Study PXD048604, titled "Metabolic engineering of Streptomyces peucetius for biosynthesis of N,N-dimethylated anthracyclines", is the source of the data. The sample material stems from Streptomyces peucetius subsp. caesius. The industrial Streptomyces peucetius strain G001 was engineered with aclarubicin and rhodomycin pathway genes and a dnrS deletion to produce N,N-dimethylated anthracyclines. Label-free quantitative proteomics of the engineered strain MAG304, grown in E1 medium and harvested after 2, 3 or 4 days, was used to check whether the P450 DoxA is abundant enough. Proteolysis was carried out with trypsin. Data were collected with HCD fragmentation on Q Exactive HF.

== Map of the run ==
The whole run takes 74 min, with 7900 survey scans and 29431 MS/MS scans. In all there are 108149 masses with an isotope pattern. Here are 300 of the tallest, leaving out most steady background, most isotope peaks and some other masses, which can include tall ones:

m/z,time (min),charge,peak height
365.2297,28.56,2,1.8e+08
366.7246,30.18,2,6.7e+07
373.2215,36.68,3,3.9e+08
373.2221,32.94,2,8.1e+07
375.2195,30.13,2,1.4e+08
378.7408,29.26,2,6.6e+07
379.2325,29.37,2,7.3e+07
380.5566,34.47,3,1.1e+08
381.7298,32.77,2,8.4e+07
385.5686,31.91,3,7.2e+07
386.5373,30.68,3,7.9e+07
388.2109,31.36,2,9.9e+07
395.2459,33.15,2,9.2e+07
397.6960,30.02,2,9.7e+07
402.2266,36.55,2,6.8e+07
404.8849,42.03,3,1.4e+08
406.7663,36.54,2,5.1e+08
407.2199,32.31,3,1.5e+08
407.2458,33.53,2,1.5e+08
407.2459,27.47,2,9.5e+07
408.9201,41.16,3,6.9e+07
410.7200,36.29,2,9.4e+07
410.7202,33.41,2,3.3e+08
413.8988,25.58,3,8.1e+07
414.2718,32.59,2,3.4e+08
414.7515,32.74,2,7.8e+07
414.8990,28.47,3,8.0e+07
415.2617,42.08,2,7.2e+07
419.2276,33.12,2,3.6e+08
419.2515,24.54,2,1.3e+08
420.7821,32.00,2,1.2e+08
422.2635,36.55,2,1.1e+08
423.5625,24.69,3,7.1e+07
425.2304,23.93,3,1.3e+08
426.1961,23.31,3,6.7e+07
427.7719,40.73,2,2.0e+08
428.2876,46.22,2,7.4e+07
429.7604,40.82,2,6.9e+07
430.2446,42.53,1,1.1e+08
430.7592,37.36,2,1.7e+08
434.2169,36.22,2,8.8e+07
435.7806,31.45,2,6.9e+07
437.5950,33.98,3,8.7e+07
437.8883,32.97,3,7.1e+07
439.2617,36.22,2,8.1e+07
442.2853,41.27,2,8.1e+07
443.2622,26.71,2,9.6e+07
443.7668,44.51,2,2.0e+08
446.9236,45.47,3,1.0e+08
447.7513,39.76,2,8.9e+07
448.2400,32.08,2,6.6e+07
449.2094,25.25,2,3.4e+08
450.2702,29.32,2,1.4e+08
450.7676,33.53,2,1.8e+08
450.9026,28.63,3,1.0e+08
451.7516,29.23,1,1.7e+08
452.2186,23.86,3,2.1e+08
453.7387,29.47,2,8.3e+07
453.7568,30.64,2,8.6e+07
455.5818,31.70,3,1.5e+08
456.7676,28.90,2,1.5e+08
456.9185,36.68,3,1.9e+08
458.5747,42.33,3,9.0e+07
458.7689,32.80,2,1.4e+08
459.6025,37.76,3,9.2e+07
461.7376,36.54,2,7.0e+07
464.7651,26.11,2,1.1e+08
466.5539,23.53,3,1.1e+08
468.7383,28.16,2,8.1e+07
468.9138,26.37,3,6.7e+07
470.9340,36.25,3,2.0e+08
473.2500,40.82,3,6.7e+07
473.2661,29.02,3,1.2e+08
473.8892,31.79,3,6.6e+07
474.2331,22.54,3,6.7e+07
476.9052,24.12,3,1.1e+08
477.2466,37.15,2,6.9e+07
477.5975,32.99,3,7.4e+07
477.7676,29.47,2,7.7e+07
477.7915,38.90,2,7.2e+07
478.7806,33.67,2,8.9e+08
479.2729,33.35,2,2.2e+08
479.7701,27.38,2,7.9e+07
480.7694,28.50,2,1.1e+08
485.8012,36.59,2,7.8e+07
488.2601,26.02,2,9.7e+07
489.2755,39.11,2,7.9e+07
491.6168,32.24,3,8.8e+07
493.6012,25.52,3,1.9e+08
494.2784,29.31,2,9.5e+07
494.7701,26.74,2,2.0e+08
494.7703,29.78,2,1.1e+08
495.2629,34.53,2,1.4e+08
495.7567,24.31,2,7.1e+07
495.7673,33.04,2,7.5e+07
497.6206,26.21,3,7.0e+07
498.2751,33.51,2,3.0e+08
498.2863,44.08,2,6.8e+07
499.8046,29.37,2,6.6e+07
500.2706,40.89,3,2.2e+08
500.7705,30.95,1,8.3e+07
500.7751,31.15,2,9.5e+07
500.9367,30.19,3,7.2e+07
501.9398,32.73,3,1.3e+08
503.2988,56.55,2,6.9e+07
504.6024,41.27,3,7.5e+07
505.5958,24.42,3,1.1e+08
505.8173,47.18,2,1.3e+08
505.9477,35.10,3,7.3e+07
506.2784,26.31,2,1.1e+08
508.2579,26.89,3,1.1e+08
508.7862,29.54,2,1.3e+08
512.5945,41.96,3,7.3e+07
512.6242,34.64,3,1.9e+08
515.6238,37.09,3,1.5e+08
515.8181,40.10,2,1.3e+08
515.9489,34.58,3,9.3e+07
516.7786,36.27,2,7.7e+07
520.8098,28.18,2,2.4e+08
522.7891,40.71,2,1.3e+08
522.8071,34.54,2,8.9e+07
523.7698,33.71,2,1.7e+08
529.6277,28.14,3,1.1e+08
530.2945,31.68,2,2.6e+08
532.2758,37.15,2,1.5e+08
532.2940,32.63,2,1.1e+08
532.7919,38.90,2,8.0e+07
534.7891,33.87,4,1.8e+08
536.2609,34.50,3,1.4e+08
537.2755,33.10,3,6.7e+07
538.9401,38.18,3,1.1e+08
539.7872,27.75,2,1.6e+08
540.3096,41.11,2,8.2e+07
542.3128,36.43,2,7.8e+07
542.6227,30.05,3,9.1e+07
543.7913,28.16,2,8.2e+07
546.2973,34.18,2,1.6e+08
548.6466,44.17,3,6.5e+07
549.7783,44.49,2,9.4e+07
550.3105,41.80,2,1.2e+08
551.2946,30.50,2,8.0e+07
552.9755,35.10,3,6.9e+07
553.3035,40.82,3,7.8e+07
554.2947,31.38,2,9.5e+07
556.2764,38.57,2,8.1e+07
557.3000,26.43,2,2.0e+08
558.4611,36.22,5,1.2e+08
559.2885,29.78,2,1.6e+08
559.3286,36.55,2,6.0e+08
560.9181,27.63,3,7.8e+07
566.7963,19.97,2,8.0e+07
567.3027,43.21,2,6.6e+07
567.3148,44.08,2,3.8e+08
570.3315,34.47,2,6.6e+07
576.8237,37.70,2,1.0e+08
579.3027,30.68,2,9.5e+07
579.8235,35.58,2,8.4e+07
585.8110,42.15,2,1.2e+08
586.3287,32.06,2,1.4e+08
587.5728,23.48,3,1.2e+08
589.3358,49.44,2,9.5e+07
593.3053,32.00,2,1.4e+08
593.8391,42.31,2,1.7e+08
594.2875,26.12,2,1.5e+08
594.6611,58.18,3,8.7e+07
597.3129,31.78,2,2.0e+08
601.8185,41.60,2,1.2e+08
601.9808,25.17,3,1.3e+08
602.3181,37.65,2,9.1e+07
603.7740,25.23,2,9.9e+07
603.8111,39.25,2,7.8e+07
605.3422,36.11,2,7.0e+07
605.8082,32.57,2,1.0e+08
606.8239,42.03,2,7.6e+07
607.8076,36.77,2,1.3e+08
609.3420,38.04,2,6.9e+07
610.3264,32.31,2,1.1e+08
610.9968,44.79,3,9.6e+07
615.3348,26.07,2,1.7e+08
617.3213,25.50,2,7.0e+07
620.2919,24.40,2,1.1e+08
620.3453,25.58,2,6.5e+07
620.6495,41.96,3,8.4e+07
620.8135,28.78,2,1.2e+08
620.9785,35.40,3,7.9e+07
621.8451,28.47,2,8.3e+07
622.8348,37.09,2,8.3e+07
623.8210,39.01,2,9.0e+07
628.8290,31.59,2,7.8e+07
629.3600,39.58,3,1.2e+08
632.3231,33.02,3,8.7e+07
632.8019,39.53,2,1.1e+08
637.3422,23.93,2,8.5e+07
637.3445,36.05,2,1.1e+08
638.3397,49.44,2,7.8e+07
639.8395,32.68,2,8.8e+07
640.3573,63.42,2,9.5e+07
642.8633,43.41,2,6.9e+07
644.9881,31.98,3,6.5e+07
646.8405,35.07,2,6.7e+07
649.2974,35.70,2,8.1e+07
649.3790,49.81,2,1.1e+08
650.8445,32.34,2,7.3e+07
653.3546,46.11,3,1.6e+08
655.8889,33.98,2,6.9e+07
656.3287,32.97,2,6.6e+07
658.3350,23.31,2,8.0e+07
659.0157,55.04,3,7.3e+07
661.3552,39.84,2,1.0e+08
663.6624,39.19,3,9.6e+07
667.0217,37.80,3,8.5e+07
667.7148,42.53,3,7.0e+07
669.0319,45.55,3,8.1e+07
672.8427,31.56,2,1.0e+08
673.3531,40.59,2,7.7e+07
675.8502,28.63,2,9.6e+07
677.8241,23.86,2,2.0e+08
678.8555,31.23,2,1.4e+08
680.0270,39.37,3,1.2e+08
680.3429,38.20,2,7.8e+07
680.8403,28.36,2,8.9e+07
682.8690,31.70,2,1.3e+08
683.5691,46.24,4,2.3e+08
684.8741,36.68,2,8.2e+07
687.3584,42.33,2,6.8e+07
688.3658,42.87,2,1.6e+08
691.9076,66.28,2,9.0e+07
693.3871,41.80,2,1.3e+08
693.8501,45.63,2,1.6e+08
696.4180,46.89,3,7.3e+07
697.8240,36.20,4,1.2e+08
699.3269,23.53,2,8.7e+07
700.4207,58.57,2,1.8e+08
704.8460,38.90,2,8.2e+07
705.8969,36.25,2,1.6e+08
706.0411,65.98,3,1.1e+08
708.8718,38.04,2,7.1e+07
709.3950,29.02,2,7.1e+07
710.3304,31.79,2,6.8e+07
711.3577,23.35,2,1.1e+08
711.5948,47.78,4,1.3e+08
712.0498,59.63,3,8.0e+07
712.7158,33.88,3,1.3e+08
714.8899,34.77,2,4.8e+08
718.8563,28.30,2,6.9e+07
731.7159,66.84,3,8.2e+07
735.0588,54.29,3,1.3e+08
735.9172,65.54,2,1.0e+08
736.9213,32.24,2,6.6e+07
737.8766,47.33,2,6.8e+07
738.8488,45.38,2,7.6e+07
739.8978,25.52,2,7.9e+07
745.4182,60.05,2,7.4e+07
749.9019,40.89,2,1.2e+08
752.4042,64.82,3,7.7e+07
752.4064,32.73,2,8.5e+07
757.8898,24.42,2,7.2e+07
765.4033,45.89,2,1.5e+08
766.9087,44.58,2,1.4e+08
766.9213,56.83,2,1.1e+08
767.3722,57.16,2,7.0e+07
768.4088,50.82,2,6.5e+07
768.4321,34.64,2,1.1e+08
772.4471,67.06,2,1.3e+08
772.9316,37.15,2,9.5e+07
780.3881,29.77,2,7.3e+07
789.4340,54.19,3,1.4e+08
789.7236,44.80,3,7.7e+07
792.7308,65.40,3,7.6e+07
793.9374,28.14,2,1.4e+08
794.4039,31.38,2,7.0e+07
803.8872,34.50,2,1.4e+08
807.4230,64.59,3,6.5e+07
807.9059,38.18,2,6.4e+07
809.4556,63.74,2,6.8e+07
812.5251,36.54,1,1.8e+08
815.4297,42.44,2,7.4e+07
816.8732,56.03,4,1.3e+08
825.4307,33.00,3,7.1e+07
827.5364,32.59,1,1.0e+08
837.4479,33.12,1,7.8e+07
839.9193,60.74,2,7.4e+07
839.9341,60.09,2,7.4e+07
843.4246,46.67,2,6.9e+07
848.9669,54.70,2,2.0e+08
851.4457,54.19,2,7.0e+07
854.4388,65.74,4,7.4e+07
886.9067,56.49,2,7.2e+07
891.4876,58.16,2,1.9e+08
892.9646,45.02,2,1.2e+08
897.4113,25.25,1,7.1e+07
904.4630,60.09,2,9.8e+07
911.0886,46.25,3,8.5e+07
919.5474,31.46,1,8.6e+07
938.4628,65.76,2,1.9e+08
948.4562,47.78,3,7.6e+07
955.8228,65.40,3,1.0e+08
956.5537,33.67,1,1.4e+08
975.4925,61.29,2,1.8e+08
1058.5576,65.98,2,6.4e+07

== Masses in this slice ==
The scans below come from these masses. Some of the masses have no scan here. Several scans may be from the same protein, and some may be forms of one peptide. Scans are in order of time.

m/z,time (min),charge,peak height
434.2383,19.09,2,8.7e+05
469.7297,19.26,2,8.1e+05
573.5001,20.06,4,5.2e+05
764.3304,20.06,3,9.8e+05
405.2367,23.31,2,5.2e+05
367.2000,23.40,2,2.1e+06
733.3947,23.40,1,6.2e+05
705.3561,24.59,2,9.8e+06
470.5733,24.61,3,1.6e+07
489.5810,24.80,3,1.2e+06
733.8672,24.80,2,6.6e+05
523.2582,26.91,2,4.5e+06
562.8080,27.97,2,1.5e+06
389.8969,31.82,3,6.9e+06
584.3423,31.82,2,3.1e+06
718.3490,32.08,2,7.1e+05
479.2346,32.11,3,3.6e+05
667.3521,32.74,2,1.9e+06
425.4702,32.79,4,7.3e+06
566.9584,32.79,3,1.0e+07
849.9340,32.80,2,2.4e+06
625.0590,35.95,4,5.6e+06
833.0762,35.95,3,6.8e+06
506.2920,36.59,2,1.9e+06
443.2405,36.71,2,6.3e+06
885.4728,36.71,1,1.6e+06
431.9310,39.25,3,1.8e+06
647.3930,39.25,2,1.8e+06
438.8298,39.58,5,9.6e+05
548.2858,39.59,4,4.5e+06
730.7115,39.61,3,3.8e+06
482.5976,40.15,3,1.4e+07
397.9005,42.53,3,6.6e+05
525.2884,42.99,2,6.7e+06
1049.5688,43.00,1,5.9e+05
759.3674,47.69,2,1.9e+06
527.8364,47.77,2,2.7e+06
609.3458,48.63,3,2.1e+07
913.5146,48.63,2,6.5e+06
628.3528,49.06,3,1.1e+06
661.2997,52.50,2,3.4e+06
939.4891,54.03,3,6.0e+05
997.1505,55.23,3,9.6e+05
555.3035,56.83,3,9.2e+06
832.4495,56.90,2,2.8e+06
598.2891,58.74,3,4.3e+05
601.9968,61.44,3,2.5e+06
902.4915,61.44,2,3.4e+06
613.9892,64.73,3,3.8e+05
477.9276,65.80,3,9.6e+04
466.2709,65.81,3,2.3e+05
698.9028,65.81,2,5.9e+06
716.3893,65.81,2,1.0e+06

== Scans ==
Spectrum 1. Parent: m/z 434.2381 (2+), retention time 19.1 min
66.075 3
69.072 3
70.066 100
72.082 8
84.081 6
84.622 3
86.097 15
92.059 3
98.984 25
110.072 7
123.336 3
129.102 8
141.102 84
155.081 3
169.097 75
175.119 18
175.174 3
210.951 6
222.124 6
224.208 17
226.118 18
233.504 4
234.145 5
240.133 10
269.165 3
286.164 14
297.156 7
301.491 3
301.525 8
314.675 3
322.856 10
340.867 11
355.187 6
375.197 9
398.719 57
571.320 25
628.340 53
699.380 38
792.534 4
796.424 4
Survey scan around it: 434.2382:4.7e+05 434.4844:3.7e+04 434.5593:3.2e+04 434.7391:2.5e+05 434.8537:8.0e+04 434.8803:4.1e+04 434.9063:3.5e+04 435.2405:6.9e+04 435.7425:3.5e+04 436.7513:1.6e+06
Suggested sequence: APAGPVAER (99%)
Ions assigned: y1 175.119, y3 375.197, y5 571.320, y5++ 286.164, y6 628.340, y6++ 314.675, y7 699.380, y8 796.424, y8++ 398.719, b2 169.097, b3 240.133, b4 297.156, b3-H2O 222.124, a2 141.102, int GP 155.081, int PAG 226.118, P immonium 70.066, V immonium 72.082

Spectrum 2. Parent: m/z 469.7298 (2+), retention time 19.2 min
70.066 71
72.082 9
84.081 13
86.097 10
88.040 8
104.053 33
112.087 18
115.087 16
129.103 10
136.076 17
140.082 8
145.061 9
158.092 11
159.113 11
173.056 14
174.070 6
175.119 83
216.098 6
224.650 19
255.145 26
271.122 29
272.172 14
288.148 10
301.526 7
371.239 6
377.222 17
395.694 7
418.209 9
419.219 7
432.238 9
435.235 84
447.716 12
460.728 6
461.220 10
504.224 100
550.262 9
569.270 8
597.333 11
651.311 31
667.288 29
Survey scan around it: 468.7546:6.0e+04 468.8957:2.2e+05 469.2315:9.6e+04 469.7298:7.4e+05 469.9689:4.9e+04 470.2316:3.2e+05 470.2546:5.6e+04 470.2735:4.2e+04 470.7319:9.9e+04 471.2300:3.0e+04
Suggested sequence: MRTDYPR (99%)
Ions assigned: y1 175.119, y2 272.172, y3 435.235, y4 550.262, y5 651.311, b2 288.148, b4 504.224, b5 667.288, y1-NH3 158.092, y2-NH3 255.145, y3-NH3 418.209, y6-NH3++ 395.694, b2-NH3 271.122, precursor-H2O++ 460.728, precursor-NH3++ 461.220, P immonium 70.066, D immonium 88.040, M immonium 104.053, R-NH3 immonium 112.087, Y immonium 136.076

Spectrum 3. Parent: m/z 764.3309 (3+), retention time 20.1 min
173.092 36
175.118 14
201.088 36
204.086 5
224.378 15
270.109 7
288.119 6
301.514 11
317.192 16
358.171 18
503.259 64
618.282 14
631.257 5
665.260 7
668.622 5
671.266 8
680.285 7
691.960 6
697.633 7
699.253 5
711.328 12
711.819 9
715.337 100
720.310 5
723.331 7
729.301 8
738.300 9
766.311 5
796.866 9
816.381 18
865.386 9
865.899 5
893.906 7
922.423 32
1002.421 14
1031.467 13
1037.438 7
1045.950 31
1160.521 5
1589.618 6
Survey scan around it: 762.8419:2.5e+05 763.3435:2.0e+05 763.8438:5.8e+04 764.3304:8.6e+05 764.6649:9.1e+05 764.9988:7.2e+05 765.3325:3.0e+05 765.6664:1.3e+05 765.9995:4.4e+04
Suggested sequence: AESC[Carbamidomethyl]GGHFREESQTPDGEAAR (99%)
Ions assigned: y1 175.118, y3 317.192, y5 503.259, y6 618.282, y7 715.337, y7++ 358.171, y8 816.381, y10 1031.467, y11 1160.521, y13++ 723.331, y14++ 796.866, y15++ 865.386, y16++ 893.906, y17++ 922.423, y18+++ 668.622, y19++ 1045.950, y19+++ 697.633, b2 201.088, b3 288.119, b7 699.253, b9 1002.421, b13++ 738.300, y19-NH3++ 1037.438, b3-H2O 270.109, b12-H2O++ 665.260, b13-H2O++ 729.301, a2 173.092

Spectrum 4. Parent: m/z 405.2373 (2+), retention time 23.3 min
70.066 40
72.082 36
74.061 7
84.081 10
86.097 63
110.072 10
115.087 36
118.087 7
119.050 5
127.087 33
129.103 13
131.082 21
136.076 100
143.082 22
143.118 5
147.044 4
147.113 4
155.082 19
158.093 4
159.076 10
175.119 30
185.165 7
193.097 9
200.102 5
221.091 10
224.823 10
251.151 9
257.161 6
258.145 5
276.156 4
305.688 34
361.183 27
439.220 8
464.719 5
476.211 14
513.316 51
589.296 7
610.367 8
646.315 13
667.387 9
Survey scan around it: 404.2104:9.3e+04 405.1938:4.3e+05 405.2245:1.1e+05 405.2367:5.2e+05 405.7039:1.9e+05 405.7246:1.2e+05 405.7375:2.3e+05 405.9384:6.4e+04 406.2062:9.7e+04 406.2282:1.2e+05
Suggested sequence: AAGPPQIR (98%)
Ions assigned: y1 175.119, y4 513.316, y4++ 257.161, y5 610.367, y5++ 305.688, y6 667.387, b2 143.082, b3 200.102, y1-NH3 158.093, a2 115.087, int GP-CO 127.087, int GP 155.082, P immonium 70.066, L/I immonium 86.097
Probably mixed in: YGLDGER (2+, m/z 405.19): b2 221.091, y3 361.183, y4 476.211, y5 589.296, y6 646.315

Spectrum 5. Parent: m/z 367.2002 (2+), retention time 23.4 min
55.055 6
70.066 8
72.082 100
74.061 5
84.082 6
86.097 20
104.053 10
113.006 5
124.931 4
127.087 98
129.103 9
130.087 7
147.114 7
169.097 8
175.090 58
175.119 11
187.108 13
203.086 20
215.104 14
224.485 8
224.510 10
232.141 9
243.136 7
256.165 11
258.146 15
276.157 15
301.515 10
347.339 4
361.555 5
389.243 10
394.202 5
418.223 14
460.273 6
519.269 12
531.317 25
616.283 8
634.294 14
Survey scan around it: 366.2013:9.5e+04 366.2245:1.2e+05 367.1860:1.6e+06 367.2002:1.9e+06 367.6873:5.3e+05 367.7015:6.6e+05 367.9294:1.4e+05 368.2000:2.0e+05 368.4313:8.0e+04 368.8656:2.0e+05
Suggested sequence: AMAALEK (99%)
Ions assigned: y1 147.114, y2 276.157, y3 389.243, y5 531.317, b2 203.086, y1-H2O 129.103, y1-NH3 130.087, y2-H2O 258.146, a2 175.090, int AAL 256.165, K-NH3 immonium 84.082, L/I immonium 86.097, M immonium 104.053

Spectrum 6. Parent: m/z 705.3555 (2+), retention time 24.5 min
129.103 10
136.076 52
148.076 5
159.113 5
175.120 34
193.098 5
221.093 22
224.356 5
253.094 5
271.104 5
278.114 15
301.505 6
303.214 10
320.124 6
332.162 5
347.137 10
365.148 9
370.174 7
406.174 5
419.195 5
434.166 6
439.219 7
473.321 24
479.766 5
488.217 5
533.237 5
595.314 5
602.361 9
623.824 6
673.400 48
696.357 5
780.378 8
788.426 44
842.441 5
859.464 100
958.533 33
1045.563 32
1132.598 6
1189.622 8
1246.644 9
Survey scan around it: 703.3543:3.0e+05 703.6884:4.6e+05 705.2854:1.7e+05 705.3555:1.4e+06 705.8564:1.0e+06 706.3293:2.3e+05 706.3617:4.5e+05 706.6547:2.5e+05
Suggested sequence: YGGSSVADAEGIKR (99%)
Ions assigned: y1 175.120, y2 303.214, y4 473.321, y5 602.361, y6 673.400, y7 788.426, y8 859.464, y9 958.533, y9++ 479.766, y10 1045.563, y11 1132.598, y12 1189.622, y12++ 595.314, y13 1246.644, y13++ 623.824, b2 221.093, b3 278.114, b4 365.148, y8-NH3 842.441, b4-H2O 347.137, b5-H2O 434.166, b6-H2O 533.237, a2 193.098, precursor-H2O++ 696.357, Y immonium 136.076

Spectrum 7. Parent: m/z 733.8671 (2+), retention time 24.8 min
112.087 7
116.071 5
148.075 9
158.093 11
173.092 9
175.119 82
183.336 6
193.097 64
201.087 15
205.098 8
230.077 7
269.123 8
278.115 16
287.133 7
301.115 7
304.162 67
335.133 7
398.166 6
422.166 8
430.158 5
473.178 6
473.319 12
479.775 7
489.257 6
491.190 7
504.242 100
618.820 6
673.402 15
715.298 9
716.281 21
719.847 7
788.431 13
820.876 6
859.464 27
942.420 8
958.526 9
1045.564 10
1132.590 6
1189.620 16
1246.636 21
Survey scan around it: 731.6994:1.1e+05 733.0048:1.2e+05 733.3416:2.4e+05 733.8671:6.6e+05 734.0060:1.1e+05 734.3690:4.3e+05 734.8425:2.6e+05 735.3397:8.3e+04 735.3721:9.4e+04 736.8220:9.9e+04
Relative to scan 6, this peptide measures about 57.02 Da heavier. The peaks in common include that scan's y7, y8, y9, y9++, y10, y11, y12 and y13. Moved by the same mass: that scan's b2 to 278.115, b3 to 335.133, b4 to 422.166.
Suggested sequence: [Carbamidomethyl]-YGGSSVADAEGIKR (85%)
Ions assigned: y1 175.119, y4 473.319, y6 673.402, y7 788.431, y8 859.464, y9 958.526, y9++ 479.775, y10 1045.564, y11 1132.590, y12 1189.620, y13 1246.636, b2 278.115, b3 335.133, b4 422.166, y1-NH3 158.093, b5-H2O 491.190, a1 193.097, int AE-CO 173.092, int AE 201.087, R-NH3 immonium 112.087

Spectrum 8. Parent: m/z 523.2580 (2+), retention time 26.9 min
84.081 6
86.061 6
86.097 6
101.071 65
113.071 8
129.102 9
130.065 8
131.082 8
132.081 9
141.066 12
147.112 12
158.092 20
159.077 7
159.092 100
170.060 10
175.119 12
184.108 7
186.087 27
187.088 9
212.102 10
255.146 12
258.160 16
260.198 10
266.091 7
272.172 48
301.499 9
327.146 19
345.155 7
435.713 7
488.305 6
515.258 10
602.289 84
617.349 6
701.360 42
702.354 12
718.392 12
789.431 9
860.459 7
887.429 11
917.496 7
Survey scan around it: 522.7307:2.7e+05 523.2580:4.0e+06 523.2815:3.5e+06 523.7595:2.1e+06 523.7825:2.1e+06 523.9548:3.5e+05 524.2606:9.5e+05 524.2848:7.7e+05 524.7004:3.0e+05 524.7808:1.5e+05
Suggested sequence: GTWVSNEPR (99%)
Ions assigned: y1 175.119, y2 272.172, y4 515.258, y5 602.289, y6 701.360, y7 887.429, b2 159.077, b3 345.155, y1-NH3 158.092, y2-NH3 255.146, y7-NH3++ 435.713, b2-H2O 141.066, b3-H2O 327.146, a2 131.082, W immonium 159.092

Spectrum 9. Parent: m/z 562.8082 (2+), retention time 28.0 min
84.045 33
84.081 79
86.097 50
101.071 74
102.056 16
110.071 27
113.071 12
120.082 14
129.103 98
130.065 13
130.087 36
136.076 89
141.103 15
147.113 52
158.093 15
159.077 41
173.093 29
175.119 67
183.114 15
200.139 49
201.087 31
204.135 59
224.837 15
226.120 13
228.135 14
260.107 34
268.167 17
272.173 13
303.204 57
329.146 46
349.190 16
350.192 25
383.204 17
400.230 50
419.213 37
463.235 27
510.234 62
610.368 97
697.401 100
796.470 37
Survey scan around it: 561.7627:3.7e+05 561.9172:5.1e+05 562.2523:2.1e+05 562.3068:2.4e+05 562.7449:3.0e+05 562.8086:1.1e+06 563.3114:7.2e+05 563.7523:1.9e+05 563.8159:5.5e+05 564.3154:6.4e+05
Suggested sequence: AEQVSPIPAGR (99%)
Ions assigned: y1 175.119, y4 400.230, y6 610.368, y7 697.401, y8 796.470, b2 201.087, b3 329.146, y1-NH3 158.093, y4-NH3 383.204, a2 173.093, int PAG 226.120, E-H2O immonium 84.045, L/I immonium 86.097, Q immonium 101.071, E immonium 102.056

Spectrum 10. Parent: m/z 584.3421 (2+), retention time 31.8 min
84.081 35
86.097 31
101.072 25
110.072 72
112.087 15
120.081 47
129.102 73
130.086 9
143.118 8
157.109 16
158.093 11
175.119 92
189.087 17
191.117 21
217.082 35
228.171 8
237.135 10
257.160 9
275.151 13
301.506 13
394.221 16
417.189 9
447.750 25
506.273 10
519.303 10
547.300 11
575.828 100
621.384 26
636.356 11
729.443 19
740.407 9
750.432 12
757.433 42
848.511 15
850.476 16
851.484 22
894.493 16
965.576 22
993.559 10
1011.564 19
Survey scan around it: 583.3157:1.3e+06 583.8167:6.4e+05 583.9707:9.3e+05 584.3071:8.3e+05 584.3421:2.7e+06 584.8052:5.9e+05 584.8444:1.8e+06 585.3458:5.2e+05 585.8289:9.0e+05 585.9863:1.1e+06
Suggested sequence: RYNIPIHVR (99%)
Ions assigned: y1 175.119, y5 621.384, y7 848.511, y8 1011.564, b4 547.300, b6 757.433, b7 894.493, b7++ 447.750, b8 993.559, y1-H2O 157.109, y1-NH3 158.093, y2-NH3 257.160, y3-NH3 394.221, b3-NH3 417.189, b6-NH3 740.407, a4 519.303, a6 729.443, precursor-NH3++ 575.828, int HV 237.135, L/I immonium 86.097, H immonium 110.072, R-NH3 immonium 112.087

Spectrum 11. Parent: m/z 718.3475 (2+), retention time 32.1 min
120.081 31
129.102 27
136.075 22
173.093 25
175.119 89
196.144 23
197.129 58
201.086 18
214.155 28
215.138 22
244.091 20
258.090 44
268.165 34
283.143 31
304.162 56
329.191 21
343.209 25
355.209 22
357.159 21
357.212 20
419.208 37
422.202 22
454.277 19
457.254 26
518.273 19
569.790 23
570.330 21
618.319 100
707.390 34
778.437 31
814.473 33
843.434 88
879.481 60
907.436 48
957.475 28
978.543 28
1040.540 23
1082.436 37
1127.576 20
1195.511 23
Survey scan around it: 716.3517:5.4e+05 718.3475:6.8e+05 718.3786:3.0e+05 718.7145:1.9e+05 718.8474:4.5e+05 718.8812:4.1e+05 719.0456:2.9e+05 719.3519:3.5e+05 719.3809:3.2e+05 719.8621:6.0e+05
Suggested sequence: ITAENPYEVPM[Oxidation]R (90%)
Ions assigned: y1 175.119, y3 419.208, y4 518.273, y7 907.436, b2 215.138, y3-CH4SO 355.209, y4-CH4SO 454.277, y7-CH4SO 843.434, y8-CH4SO 957.475, b2-H2O 197.129, b3-H2O 268.165, Y immonium 136.075

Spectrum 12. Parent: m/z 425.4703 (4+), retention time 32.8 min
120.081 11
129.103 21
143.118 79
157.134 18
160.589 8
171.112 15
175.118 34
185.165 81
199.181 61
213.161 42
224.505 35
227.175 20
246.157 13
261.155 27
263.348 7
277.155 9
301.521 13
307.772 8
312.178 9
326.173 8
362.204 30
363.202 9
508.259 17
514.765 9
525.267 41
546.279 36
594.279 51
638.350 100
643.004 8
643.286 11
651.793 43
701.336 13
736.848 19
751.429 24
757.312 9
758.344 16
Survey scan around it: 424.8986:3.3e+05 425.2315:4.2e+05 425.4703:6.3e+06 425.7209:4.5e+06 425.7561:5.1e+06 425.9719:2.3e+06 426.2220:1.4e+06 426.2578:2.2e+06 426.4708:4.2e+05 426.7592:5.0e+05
Suggested sequence: LLAVDGDRTPDSFHR (99%)
Ions assigned: y1 175.118, y2 312.178, y4 546.279, y6 758.344, y8++ 508.259, y10++ 594.279, y11++ 651.793, y12++ 701.336, y13++ 736.848, b2 227.175, y5-H2O 643.286, a2 199.181, F immonium 120.081

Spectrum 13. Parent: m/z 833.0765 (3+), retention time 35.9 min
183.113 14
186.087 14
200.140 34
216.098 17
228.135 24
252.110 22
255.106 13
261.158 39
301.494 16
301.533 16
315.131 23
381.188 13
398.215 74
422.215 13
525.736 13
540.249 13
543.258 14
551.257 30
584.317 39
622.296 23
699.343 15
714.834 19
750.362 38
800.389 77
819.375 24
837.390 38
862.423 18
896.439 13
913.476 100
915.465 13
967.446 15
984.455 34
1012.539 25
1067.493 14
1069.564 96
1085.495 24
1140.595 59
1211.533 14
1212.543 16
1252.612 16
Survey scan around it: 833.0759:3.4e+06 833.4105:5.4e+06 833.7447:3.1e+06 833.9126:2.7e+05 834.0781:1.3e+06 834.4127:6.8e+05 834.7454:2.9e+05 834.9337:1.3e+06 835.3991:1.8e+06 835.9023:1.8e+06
Suggested sequence: NLGHEAQSFTGSQAGVITDSVHNK (99%)
Ions assigned: y2 261.158, y3 398.215, y5 584.317, y6 699.343, y7 800.389, y8 913.476, y9 1012.539, y10 1069.564, y11 1140.595, b2 228.135, b4 422.215, b5 551.257, b6 622.296, b7 750.362, b8 837.390, b9 984.455, b10 1085.495, b10++ 543.258, b14++ 714.834, y3-NH3 381.188, y8-NH3 896.439, b8-H2O 819.375, b10-H2O 1067.493, a2 200.140, int QS 216.098, int HN 252.110

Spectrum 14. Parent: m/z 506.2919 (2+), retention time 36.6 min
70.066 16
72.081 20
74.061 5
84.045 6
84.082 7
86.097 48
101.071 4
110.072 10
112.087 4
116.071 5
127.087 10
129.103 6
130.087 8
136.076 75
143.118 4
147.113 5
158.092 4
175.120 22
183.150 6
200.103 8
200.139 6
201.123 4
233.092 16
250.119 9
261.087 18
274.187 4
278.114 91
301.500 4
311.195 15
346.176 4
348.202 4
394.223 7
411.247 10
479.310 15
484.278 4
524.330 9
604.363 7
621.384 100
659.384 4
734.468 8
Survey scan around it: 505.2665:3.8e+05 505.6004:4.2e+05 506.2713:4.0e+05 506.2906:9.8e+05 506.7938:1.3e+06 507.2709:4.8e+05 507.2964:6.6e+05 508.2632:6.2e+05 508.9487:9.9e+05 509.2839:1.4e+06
Suggested sequence: YNIPIHVR (99%)
Ions assigned: y1 175.120, y2 274.187, y3 411.247, y4 524.330, y5 621.384, y5++ 311.195, y6 734.468, b2 278.114, y1-NH3 158.092, y3-NH3 394.223, y5-NH3 604.363, b2-NH3 261.087, a2 250.119, int PIH 348.202, P immonium 70.066, V immonium 72.081, L/I immonium 86.097, H immonium 110.072, R-NH3 immonium 112.087, Y immonium 136.076

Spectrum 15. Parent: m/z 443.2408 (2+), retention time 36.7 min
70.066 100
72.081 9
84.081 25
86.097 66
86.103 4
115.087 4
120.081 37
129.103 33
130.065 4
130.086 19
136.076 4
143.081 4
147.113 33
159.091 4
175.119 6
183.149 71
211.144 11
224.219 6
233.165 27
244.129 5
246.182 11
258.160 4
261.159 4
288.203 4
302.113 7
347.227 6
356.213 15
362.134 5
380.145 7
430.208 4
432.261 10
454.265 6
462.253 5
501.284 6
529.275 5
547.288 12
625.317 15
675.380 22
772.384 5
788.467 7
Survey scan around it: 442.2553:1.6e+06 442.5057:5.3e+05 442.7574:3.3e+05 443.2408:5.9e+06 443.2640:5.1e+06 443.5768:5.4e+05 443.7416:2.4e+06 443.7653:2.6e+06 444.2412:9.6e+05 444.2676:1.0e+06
Suggested sequence: LFYDTVK (99%)
Ions assigned: y1 147.113, y2 246.182, y3 347.227, y4 462.253, y5 625.317, y6 772.384, b2 261.159, y1-H2O 129.103, y1-NH3 130.086, a2 233.165, int YDT-H2O 362.134, int YDT 380.145, V immonium 72.081, K-NH3 immonium 84.081, L/I immonium 86.097, F immonium 120.081, Y immonium 136.076

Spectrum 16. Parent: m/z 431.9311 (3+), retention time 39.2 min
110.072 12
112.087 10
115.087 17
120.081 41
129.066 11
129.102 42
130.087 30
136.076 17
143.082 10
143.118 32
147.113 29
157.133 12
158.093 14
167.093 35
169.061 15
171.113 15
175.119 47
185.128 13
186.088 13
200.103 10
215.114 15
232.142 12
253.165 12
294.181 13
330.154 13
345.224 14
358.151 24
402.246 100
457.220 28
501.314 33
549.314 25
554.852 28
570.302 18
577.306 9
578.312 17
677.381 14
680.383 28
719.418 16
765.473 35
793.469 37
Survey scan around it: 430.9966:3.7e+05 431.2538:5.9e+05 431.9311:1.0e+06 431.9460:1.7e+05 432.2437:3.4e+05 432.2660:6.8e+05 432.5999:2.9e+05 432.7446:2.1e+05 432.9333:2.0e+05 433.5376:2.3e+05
Suggested sequence: GQLRPAGLVGLGR (99%)
Ions assigned: y1 175.119, y2 232.142, y3 345.224, y4 402.246, y5 501.314, y11++ 554.852, b2 186.088, b7 680.383, b8 793.469, y2-NH3 215.114, b2-NH3 169.061, a2 158.093, a8 765.473, R-NH3 immonium 112.087

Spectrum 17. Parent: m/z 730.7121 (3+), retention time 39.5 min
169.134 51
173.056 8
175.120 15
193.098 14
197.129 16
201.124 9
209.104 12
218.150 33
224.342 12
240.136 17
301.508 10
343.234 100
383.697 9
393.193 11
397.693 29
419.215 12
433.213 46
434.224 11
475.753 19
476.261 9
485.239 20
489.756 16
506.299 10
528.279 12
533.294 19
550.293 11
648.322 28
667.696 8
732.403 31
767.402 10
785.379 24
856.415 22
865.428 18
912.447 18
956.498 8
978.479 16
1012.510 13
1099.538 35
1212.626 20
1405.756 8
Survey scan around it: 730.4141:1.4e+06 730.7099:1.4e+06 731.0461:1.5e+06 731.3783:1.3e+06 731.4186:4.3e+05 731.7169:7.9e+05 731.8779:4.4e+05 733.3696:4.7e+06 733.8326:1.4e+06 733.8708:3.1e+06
Suggested sequence: GDQKVEHAIISGVAHDVSEAK (99%)
Ions assigned: y2 218.150, y4 434.224, y5 533.294, y6 648.322, y7 785.379, y7++ 393.193, y8 856.415, y10 1012.510, y11 1099.538, y12 1212.626, y15++ 767.402, b2 173.056, b5 528.279, b7++ 397.693, b8 865.428, b8++ 433.213, b9++ 489.756, b14 1405.756, y2-NH3 201.124, y4-NH3++ 209.104, b19-NH3++ 978.479

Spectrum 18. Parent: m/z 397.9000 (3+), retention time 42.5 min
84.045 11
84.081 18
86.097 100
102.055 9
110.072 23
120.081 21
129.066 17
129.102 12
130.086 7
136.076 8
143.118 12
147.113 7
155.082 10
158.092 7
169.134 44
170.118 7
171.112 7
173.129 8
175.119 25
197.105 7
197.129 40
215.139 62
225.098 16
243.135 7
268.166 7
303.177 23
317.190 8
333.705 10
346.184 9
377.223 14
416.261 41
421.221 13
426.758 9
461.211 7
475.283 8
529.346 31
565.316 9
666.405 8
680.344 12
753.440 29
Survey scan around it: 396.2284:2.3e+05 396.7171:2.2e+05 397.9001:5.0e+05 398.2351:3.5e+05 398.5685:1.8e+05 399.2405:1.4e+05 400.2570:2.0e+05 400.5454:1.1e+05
Suggested sequence: EIPVSHLLAGR (99%)
Ions assigned: y1 175.119, y3 303.177, y4 416.261, y5 529.346, y6 666.405, y6++ 333.705, y7 753.440, y7++ 377.223, y8++ 426.758, y9++ 475.283, y9+++ 317.190, b2 243.135, y1-NH3 158.092, a1 102.055, a2 215.139, int AG 129.066, int PV-CO 169.134, int SH-CO 197.105, int PV 197.129, int SH 225.098, int PVSH 421.221, E-H2O immonium 84.045, L/I immonium 86.097, H immonium 110.072

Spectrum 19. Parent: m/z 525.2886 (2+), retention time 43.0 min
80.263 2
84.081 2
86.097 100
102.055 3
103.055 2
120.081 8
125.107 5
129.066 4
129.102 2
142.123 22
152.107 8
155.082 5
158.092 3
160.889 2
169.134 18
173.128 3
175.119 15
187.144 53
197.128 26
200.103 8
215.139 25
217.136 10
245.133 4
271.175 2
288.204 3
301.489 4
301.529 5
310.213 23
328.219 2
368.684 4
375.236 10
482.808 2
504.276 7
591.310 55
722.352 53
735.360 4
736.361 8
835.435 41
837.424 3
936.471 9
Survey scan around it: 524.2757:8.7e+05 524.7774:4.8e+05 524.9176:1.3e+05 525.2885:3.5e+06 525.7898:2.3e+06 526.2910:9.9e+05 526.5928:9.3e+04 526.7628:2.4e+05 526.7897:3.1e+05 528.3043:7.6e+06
Suggested sequence: LTLMSESLR (99%)
Ions assigned: y1 175.119, y2 288.204, y3 375.236, y4 504.276, y5 591.310, y6 722.352, y7 835.435, b2 215.139, b3 328.219, y1-NH3 158.092, y2-NH3 271.175, b2-H2O 197.128, b3-H2O 310.213, a2 187.144, int LM-CO 217.136, int LM 245.133, L/I immonium 86.097, E immonium 102.055

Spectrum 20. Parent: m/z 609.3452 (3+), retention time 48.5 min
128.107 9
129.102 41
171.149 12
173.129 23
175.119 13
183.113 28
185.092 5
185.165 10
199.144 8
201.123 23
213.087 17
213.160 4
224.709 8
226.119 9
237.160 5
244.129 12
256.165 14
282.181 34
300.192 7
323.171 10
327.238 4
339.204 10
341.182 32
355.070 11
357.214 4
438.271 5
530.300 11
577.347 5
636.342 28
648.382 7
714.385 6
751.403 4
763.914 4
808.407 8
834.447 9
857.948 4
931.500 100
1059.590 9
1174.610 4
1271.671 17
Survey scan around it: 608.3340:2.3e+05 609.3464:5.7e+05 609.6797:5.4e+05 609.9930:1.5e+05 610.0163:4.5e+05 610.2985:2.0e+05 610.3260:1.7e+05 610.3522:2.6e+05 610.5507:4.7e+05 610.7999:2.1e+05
Suggested sequence: VTVVGVPDKPGEAAAIFR (99%)
Ions assigned: y1 175.119, y5 577.347, y6 648.382, y8 834.447, y9 931.500, y10 1059.590, y10++ 530.300, y11 1174.610, y12 1271.671, y12++ 636.342, y14++ 714.385, y15++ 763.914, b2 201.123, b3 300.192, b2-H2O 183.113, b3-H2O 282.181, b5-H2O 438.271, a2 173.129, int VV-CO 171.149, int PD-CO 185.092, int VV 199.144, int PD 213.087, int DK 244.129, int VVG 256.165, int PDK 341.182, int TVVG 357.214

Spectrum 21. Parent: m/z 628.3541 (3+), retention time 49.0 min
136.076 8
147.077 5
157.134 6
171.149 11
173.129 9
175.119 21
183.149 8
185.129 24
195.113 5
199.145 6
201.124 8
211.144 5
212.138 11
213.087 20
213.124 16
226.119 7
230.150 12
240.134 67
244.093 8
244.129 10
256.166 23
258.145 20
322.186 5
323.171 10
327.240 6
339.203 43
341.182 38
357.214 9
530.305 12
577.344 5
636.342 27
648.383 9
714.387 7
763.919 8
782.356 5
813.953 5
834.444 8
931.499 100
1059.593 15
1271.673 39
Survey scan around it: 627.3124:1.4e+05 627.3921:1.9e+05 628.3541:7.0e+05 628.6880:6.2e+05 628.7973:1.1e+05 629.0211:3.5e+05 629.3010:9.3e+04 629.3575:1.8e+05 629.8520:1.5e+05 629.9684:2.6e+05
Relative to scan 20, this peptide measures about 57.03 Da heavier. Recurring here: scan 20's y8, y9, y10, y10++, y12, y12++, y14++ and y15++. Moved by the same mass: that scan's b2 to 258.145, b3 to 357.214.
Suggested sequence: [Carbamidomethyl]-VTVVGVPDKPGEAAAIFR (70%)
Ions assigned: y1 175.119, y2 322.186, y5 577.344, y6 648.383, y8 834.444, y9 931.499, y10 1059.593, y10++ 530.305, y12 1271.673, y12++ 636.342, y14++ 714.387, y15++ 763.919, b2 258.145, b3 357.214, b2-H2O 240.134, b3-H2O 339.203, a2 230.150, int AI-CO 157.134, int VV-CO 171.149, int TV-CO 173.129, int AI 185.129, int VV 199.145, int TV 201.124, int PD 213.087, int DK 244.129, int VVG 256.166, int PDK 341.182

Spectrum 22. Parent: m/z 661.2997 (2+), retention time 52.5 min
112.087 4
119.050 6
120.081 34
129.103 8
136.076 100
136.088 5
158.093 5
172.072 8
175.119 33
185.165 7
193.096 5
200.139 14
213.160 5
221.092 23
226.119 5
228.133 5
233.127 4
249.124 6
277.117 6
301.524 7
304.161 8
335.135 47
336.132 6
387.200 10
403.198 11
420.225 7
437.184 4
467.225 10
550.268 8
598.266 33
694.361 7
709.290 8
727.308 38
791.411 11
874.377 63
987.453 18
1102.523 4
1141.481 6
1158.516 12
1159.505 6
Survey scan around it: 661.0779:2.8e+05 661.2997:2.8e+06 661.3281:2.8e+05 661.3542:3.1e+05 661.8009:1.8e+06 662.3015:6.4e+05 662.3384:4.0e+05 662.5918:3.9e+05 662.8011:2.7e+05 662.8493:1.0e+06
Suggested sequence: YGNLFEMYER (99%)
Ions assigned: y1 175.119, y2 304.161, y3 467.225, y4 598.266, y5 727.308, y6 874.377, y7 987.453, y9 1158.516, b2 221.092, b3 335.135, y1-NH3 158.093, a2 193.096, int GN 172.072, int NL-CO 200.139, int NL 228.133, int FE-CO 249.124, int FE 277.117, R-NH3 immonium 112.087, F immonium 120.081, Y immonium 136.076

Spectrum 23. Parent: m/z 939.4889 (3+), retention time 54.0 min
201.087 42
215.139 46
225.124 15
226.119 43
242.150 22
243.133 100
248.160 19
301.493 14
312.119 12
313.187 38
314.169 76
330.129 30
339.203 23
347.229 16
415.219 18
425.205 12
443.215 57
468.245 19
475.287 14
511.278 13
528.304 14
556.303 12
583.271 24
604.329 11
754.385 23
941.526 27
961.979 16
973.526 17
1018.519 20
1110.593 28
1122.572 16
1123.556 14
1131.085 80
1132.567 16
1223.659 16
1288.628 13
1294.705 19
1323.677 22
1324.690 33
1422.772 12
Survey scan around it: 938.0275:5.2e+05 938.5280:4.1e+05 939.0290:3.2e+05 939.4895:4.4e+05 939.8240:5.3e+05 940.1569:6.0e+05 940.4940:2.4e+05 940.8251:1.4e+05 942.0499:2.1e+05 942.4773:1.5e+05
Suggested sequence: no peptide assigned

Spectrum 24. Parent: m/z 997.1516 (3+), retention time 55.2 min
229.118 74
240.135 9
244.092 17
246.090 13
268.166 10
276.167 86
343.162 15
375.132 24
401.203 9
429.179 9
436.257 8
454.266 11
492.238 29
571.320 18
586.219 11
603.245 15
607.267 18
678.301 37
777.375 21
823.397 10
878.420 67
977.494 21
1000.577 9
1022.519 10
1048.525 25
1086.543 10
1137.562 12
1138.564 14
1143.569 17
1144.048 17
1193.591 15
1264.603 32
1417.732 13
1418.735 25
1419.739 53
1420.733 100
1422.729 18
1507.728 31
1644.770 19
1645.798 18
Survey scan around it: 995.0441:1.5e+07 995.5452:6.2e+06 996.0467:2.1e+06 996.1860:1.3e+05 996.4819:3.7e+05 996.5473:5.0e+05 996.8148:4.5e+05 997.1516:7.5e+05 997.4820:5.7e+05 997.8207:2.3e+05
Suggested sequence: VEMNEVDATLLQHSGVSEAVTVADTDTR with an M+2 precursor (80%); alternatively VEMNEVDATLLQ[Deamidated]HSGVSEAVTVADTDTR with an M+1 precursor (20%)
Ions assigned, taking the likeliest candidate: y2 276.167, y4 492.238, y5 607.267, y6 678.301, y7 777.375, y8 878.420, y9 977.494, y10 1048.525, y12 1264.603, y15 1507.728, y16 1644.770, y22++ 1143.569, b2 229.118, b5 603.245, b5-NH3 586.219, int NE 244.092, int MN 246.090, int NEV 343.162, int EMN 375.132, int DATL 401.203

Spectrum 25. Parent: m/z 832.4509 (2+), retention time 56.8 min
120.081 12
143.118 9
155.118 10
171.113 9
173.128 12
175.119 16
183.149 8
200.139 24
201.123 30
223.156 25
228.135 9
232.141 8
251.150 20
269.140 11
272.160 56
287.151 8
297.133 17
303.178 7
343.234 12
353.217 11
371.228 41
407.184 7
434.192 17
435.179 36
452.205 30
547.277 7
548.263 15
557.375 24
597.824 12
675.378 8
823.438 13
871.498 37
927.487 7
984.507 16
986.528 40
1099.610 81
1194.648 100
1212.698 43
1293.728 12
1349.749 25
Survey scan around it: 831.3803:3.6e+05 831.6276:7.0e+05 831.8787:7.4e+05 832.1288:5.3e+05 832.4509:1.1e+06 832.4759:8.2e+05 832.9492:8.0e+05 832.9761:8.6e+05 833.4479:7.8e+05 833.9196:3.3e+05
Suggested sequence: QWHIIDAQDIVLGR (99%)
Ions assigned: y1 175.119, y2 232.141, y5 557.375, y8 871.498, y9 986.528, y10 1099.610, y11 1212.698, y12 1349.749, y12++ 675.378, b3 452.205, b2-H2O 297.133, b3-H2O 434.192, b3-NH3 435.179, b4-H2O 547.277, b4-NH3 548.263, a2 287.151, precursor-H2O++ 823.438, int LG-CO 143.118, int LG 171.113, int HI-CO 223.156, int HI 251.150
Probably mixed in: TVAVVPLGGPEGALLDR (2+, m/z 832.48): b2 201.123, b3 272.160, b4 371.228, y9 927.487, y10 984.507, y12 1194.648

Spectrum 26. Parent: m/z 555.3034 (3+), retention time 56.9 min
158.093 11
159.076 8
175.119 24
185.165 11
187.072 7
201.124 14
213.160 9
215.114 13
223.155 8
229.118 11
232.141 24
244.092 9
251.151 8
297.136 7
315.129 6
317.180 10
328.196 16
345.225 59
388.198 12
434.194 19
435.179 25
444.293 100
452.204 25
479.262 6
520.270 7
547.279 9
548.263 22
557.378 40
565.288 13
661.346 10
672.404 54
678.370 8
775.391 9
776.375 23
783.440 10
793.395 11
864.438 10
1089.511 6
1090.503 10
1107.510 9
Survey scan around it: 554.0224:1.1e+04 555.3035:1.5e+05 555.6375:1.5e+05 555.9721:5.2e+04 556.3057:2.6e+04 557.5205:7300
Same neutral mass as scan 25, at another charge and at about the same time. The peaks in common include that scan's b3, y1, y2 and y5.
Suggested sequence: QWHIIDAQDIVLGR (99%)
Ions assigned: y1 175.119, y2 232.141, y3 345.225, y4 444.293, y5 557.378, y6 672.404, b3 452.204, b4 565.288, b5 678.370, b6 793.395, b7 864.438, y1-NH3 158.093, y2-NH3 215.114, y3-NH3 328.196, y7-NH3 783.440, b2-H2O 297.136, b3-H2O 434.194, b3-NH3 435.179, b4-H2O 547.279, b4-NH3 548.263, b5-NH3 661.346, b6-H2O 775.391, b6-NH3 776.375, b6-H2O++ 388.198, b9-H2O 1089.511, b9-NH3 1090.503, int DA-CO 159.076, int IV-CO 185.165, int DA 187.072, int ID-CO 201.124, int IV 213.160, int HI-CO 223.155, int ID 229.118, int QD 244.092, int HI 251.151, int DAQ 315.129, int HIID 479.262

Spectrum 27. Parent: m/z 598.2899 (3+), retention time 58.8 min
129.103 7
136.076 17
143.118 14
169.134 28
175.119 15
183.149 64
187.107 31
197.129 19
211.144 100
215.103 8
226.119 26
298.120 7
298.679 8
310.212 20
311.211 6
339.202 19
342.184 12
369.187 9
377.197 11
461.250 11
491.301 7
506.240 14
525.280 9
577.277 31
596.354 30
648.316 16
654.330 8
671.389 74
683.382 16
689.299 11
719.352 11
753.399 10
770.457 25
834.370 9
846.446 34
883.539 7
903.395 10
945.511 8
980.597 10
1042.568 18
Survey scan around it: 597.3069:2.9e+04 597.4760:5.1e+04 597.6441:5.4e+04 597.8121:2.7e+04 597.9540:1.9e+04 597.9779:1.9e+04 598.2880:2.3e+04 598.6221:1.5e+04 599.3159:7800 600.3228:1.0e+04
Suggested sequence: AVPLMMTDVDAAAEMAR with an M+1 precursor (90%)
Ions assigned: y1 175.119, y3 377.197, y4 506.240, y5 577.277, y6 648.316, y7 719.352, a2 143.118

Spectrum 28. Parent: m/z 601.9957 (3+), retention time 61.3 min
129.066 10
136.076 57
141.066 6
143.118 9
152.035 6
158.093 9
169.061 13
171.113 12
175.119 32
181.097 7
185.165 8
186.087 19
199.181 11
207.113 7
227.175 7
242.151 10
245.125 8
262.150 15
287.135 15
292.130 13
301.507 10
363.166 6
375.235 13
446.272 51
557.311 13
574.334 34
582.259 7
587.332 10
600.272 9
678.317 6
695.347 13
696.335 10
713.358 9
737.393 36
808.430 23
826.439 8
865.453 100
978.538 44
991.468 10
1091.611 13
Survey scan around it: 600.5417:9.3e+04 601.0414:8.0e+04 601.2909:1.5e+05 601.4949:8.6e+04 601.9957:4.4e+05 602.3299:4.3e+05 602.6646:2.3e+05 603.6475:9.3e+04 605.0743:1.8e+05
Suggested sequence: GQTGQQLLLGAYQALSR (99%)
Ions assigned: y1 175.119, y2 262.150, y3 375.235, y4 446.272, y5 574.334, y6 737.393, y7 808.430, y8 865.453, y9 978.538, y10 1091.611, b2 186.087, b3 287.135, b6 600.272, b7 713.358, b8 826.439, y2-NH3 245.125, b2-NH3 169.061, b6-H2O 582.259, b7-H2O 695.347, b7-NH3 696.335, a2 158.093, int GA 129.066, int LG-CO 143.118, int LG 171.113, int LL-CO 199.181, int LL 227.175, int QL 242.151, int YQ 292.130, int AYQ 363.166, Y immonium 136.076

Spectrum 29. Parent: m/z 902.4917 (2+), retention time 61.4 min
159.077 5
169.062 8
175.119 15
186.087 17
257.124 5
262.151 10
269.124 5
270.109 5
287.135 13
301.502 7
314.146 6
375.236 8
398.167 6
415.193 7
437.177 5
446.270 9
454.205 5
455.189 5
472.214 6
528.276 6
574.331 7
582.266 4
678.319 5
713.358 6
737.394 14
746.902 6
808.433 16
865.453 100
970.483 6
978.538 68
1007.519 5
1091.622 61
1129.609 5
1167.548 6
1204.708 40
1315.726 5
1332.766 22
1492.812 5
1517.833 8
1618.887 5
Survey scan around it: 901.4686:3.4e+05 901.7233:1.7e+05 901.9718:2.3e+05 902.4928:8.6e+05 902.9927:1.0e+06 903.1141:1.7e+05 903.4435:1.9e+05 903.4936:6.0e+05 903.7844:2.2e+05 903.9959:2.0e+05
The same neutral mass as scan 28, in a different charge state and at about the same time. The peaks in common include that scan's y3, y4, y5, y6, y7, y8, y9 and y10.
Suggested sequence: GQTGQQLLLGAYQALSR (99%)
Ions assigned: y1 175.119, y2 262.151, y3 375.236, y4 446.270, y5 574.331, y6 737.394, y7 808.433, y8 865.453, y9 978.538, y10 1091.622, y11 1204.708, y12 1332.766, y14 1517.833, y15 1618.887, b2 186.087, b3 287.135, b5 472.214, b7 713.358, y12-NH3 1315.726, b2-NH3 169.062, b3-H2O 269.124, b3-NH3 270.109, b5-H2O 454.205, b5-NH3 455.189, b6-H2O 582.266, int TG 159.077, int QQ 257.124, int GQQ 314.146, int QTGQ 415.193

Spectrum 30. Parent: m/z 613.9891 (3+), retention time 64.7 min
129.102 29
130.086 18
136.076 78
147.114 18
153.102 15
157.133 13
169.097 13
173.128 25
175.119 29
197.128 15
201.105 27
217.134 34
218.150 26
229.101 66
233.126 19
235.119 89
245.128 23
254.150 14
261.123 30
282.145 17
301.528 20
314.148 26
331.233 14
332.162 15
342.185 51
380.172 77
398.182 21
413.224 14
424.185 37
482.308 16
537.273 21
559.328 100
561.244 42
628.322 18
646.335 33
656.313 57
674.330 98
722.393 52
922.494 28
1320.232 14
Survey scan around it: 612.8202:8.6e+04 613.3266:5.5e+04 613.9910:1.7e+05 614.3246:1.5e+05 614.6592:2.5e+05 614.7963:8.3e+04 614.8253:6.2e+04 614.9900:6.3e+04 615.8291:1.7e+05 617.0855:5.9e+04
Suggested sequence: HPYYIPFSLYPMIAK (99%)
Ions assigned: y1 147.114, y2 218.150, y3 331.233, y5 559.328, y6 722.393, y8 922.494, b2 235.119, b3 398.182, b4 561.244, b5 674.330, y1-H2O 129.102, y1-NH3 130.086, b3-H2O 380.172, b5-H2O 656.313, a5 646.335, int PM-CO 201.105, int PF-CO 217.134, int PM 229.101, int PY-CO 233.126, int PF 245.128, int PY 261.123, int PFS-H2O 314.148, int PFS 332.162, int PMI 342.185, int PMIA 413.224, int PYY 424.185, int PYYI 537.273, Y immonium 136.076

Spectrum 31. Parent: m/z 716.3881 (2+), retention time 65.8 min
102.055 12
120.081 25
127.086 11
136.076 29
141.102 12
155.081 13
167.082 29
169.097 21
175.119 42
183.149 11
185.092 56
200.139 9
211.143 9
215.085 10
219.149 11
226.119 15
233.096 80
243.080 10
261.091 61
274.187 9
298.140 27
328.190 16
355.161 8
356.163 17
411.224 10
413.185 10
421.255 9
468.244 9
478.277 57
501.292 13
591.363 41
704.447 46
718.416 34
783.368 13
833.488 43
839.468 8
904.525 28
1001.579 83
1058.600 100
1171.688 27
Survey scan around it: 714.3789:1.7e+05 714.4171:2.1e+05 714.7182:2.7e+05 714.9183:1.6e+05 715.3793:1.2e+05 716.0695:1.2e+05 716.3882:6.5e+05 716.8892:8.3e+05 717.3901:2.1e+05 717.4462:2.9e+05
Suggested sequence: EMLGPAELIGFVR (99%)
Ions assigned: y1 175.119, y2 274.187, y3 421.255, y4 478.277, y5 591.363, y6 704.447, y7 833.488, y8 904.525, y9 1001.579, y9++ 501.292, y10 1058.600, y11 1171.688, b2 261.091, b2-H2O 243.080, b3-H2O 356.163, b4-H2O 413.185, a1 102.055, a2 233.096, int GP-CO 127.086, int PA-CO 141.102, int GP 155.081, int PA 169.097, int GPA 226.119, int PAE 298.140, int GPAE 355.161, int PAEL 411.224, F immonium 120.081

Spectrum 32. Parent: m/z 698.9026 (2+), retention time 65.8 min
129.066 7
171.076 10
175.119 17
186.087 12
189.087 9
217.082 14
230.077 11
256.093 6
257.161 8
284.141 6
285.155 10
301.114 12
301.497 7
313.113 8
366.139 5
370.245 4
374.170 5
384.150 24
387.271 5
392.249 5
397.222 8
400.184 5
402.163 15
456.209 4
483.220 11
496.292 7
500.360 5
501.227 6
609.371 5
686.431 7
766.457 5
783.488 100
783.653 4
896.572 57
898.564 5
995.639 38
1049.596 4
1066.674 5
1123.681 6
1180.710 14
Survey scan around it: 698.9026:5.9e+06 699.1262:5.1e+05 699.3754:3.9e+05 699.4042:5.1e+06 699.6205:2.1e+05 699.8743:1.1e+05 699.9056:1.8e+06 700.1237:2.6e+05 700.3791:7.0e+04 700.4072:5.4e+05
Suggested sequence: TDGGAVLPWLVIR (99%)
Ions assigned: y1 175.119, y3 387.271, y4 500.360, y5 686.431, y6 783.488, y6++ 392.249, y7 896.572, y8 995.639, y9 1066.674, y10 1123.681, y11 1180.710, b2 217.082, b5 402.163, b6 501.227, y3-NH3 370.245, y6-NH3 766.457, b3-H2O 256.093, b4-H2O 313.113, b5-H2O 384.150, b6-H2O 483.220, a2 189.087, int GA 129.066, int GGA 186.087, int DGG 230.077, int PW 284.141, int GGAV 285.155, int DGGA 301.114, int LPW 397.222, int VLPW 496.292, int PWLVI 609.371

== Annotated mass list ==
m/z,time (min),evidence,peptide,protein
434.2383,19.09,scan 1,APAGPVAER,Fumarate reductase/succinate dehydrogenase flavoprotein subunit (A0ABY6IG16)
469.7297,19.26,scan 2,MRTDYPR,-
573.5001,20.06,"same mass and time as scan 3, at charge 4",AESC[Carbamidomethyl]GGHFREESQTPDGEAAR,Fumarate reductase/succinate dehydrogenase flavoprotein subunit (A0ABY6IG16)
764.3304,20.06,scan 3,AESC[Carbamidomethyl]GGHFREESQTPDGEAAR,Fumarate reductase/succinate dehydrogenase flavoprotein subunit (A0ABY6IG16)
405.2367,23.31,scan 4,AAGPPQIR,FAD binding domain-containing protein (A0ABY6I9E3)
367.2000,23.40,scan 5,AMAALEK,Aspartokinase (A0ABY6I924)
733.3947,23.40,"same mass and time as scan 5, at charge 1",AMAALEK,Aspartokinase (A0ABY6I924)
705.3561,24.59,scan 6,YGGSSVADAEGIKR,Aspartokinase (A0ABY6I924)
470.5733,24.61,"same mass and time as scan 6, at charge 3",YGGSSVADAEGIKR,Aspartokinase (A0ABY6I924)
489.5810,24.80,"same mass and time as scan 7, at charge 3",[Carbamidomethyl]-YGGSSVADAEGIKR,Aspartokinase (A0ABY6I924)
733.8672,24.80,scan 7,[Carbamidomethyl]-YGGSSVADAEGIKR,Aspartokinase (A0ABY6I924)
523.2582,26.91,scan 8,GTWVSNEPR,Aspartokinase (A0ABY6I924)
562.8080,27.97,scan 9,AEQVSPIPAGR,Aspartokinase (A0ABY6I924)
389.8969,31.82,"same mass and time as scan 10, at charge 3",RYNIPIHVR,Aspartokinase (A0ABY6I924)
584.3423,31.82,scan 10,RYNIPIHVR,Aspartokinase (A0ABY6I924)
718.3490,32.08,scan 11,ITAENPYEVPM[Oxidation]R,Fumarate reductase/succinate dehydrogenase flavoprotein subunit (A0ABY6IG16)
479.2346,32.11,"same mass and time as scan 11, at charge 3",ITAENPYEVPM[Oxidation]R,Fumarate reductase/succinate dehydrogenase flavoprotein subunit (A0ABY6IG16)
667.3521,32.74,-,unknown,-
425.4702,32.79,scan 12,LLAVDGDRTPDSFHR,Fumarate reductase/succinate dehydrogenase flavoprotein subunit (A0ABY6IG16)
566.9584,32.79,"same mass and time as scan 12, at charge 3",LLAVDGDRTPDSFHR,Fumarate reductase/succinate dehydrogenase flavoprotein subunit (A0ABY6IG16)
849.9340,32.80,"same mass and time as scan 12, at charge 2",LLAVDGDRTPDSFHR,Fumarate reductase/succinate dehydrogenase flavoprotein subunit (A0ABY6IG16)
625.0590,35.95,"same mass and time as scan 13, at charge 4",NLGHEAQSFTGSQAGVITDSVHNK,Aspartokinase (A0ABY6I924)
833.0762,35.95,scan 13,NLGHEAQSFTGSQAGVITDSVHNK,Aspartokinase (A0ABY6I924)
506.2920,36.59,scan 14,YNIPIHVR,Aspartokinase (A0ABY6I924)
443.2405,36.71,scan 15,LFYDTVK,Fumarate reductase/succinate dehydrogenase flavoprotein subunit (A0ABY6IG16)
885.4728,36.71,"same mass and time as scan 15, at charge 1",LFYDTVK,Fumarate reductase/succinate dehydrogenase flavoprotein subunit (A0ABY6IG16)
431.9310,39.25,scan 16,GQLRPAGLVGLGR,FAD binding domain-containing protein (A0ABY6I9E3)
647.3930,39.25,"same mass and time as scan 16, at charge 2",GQLRPAGLVGLGR,FAD binding domain-containing protein (A0ABY6I9E3)
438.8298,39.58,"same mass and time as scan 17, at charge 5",GDQKVEHAIISGVAHDVSEAK,Aspartokinase (A0ABY6I924)
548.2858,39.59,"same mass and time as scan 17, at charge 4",GDQKVEHAIISGVAHDVSEAK,Aspartokinase (A0ABY6I924)
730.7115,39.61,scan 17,GDQKVEHAIISGVAHDVSEAK,Aspartokinase (A0ABY6I924)
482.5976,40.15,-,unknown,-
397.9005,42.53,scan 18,EIPVSHLLAGR,FAD binding domain-containing protein (A0ABY6I9E3)
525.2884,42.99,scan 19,LTLMSESLR,Fumarate reductase/succinate dehydrogenase flavoprotein subunit (A0ABY6IG16)
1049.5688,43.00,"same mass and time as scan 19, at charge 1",LTLMSESLR,Fumarate reductase/succinate dehydrogenase flavoprotein subunit (A0ABY6IG16)
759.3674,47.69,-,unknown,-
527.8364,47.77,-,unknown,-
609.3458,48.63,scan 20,VTVVGVPDKPGEAAAIFR,Aspartokinase (A0ABY6I924)
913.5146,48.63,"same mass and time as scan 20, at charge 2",VTVVGVPDKPGEAAAIFR,Aspartokinase (A0ABY6I924)
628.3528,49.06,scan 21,[Carbamidomethyl]-VTVVGVPDKPGEAAAIFR (uncertain),"Aspartokinase (A0ABY6I924), if the peptide is right"
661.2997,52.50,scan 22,YGNLFEMYER,Fumarate reductase/succinate dehydrogenase flavoprotein subunit (A0ABY6IG16)
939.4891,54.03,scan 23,unknown,-
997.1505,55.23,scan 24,VEMNEVDATLLQHSGVSEAVTVADTDTR with an M+2 precursor (uncertain),-
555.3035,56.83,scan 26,QWHIIDAQDIVLGR,rplM
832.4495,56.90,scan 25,QWHIIDAQDIVLGR,rplM
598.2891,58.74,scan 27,AVPLMMTDVDAAAEMAR with an M+1 precursor,-
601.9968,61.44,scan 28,GQTGQQLLLGAYQALSR,Fumarate reductase/succinate dehydrogenase flavoprotein subunit (A0ABY6IG16)
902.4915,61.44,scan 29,GQTGQQLLLGAYQALSR,Fumarate reductase/succinate dehydrogenase flavoprotein subunit (A0ABY6IG16)
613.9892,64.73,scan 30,HPYYIPFSLYPMIAK,-
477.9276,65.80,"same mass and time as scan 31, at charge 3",EMLGPAELIGFVR,FAD binding domain-containing protein (A0ABY6I9E3)
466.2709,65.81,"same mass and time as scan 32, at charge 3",TDGGAVLPWLVIR,-
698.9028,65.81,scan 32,TDGGAVLPWLVIR,-
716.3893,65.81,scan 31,EMLGPAELIGFVR,FAD binding domain-containing protein (A0ABY6I9E3)

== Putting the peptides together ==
- Scans 1, 3, 11, 12, 15, 19, 22, 28 and 29: 8 peptides of Fumarate reductase/succinate dehydrogenase flavoprotein subunit (OGH68_33750, A0ABY6IG16). These scans cover residues 17-25, 106-112, 170-186, 290-298, 384-405, 499-513 and 587-607 of its 647 residues.
- Scans 4, 16, 18 and 31: 4 peptides of FAD binding domain-containing protein (OGH68_13410, A0ABY6I9E3). These scans cover residues 47-59, 102-109 and 149-172 of its 298 residues.
- Scans 5, 6, 7, 8, 9, 10, 13, 14, 17 and 20: 9 peptides of Aspartokinase (OGH68_19855, A0ABY6I924). These scans cover residues 8-21, 54-64, 87-110, 222-230, 238-285 and 323-329 of its 423 residues. Scan 21 may belong here too.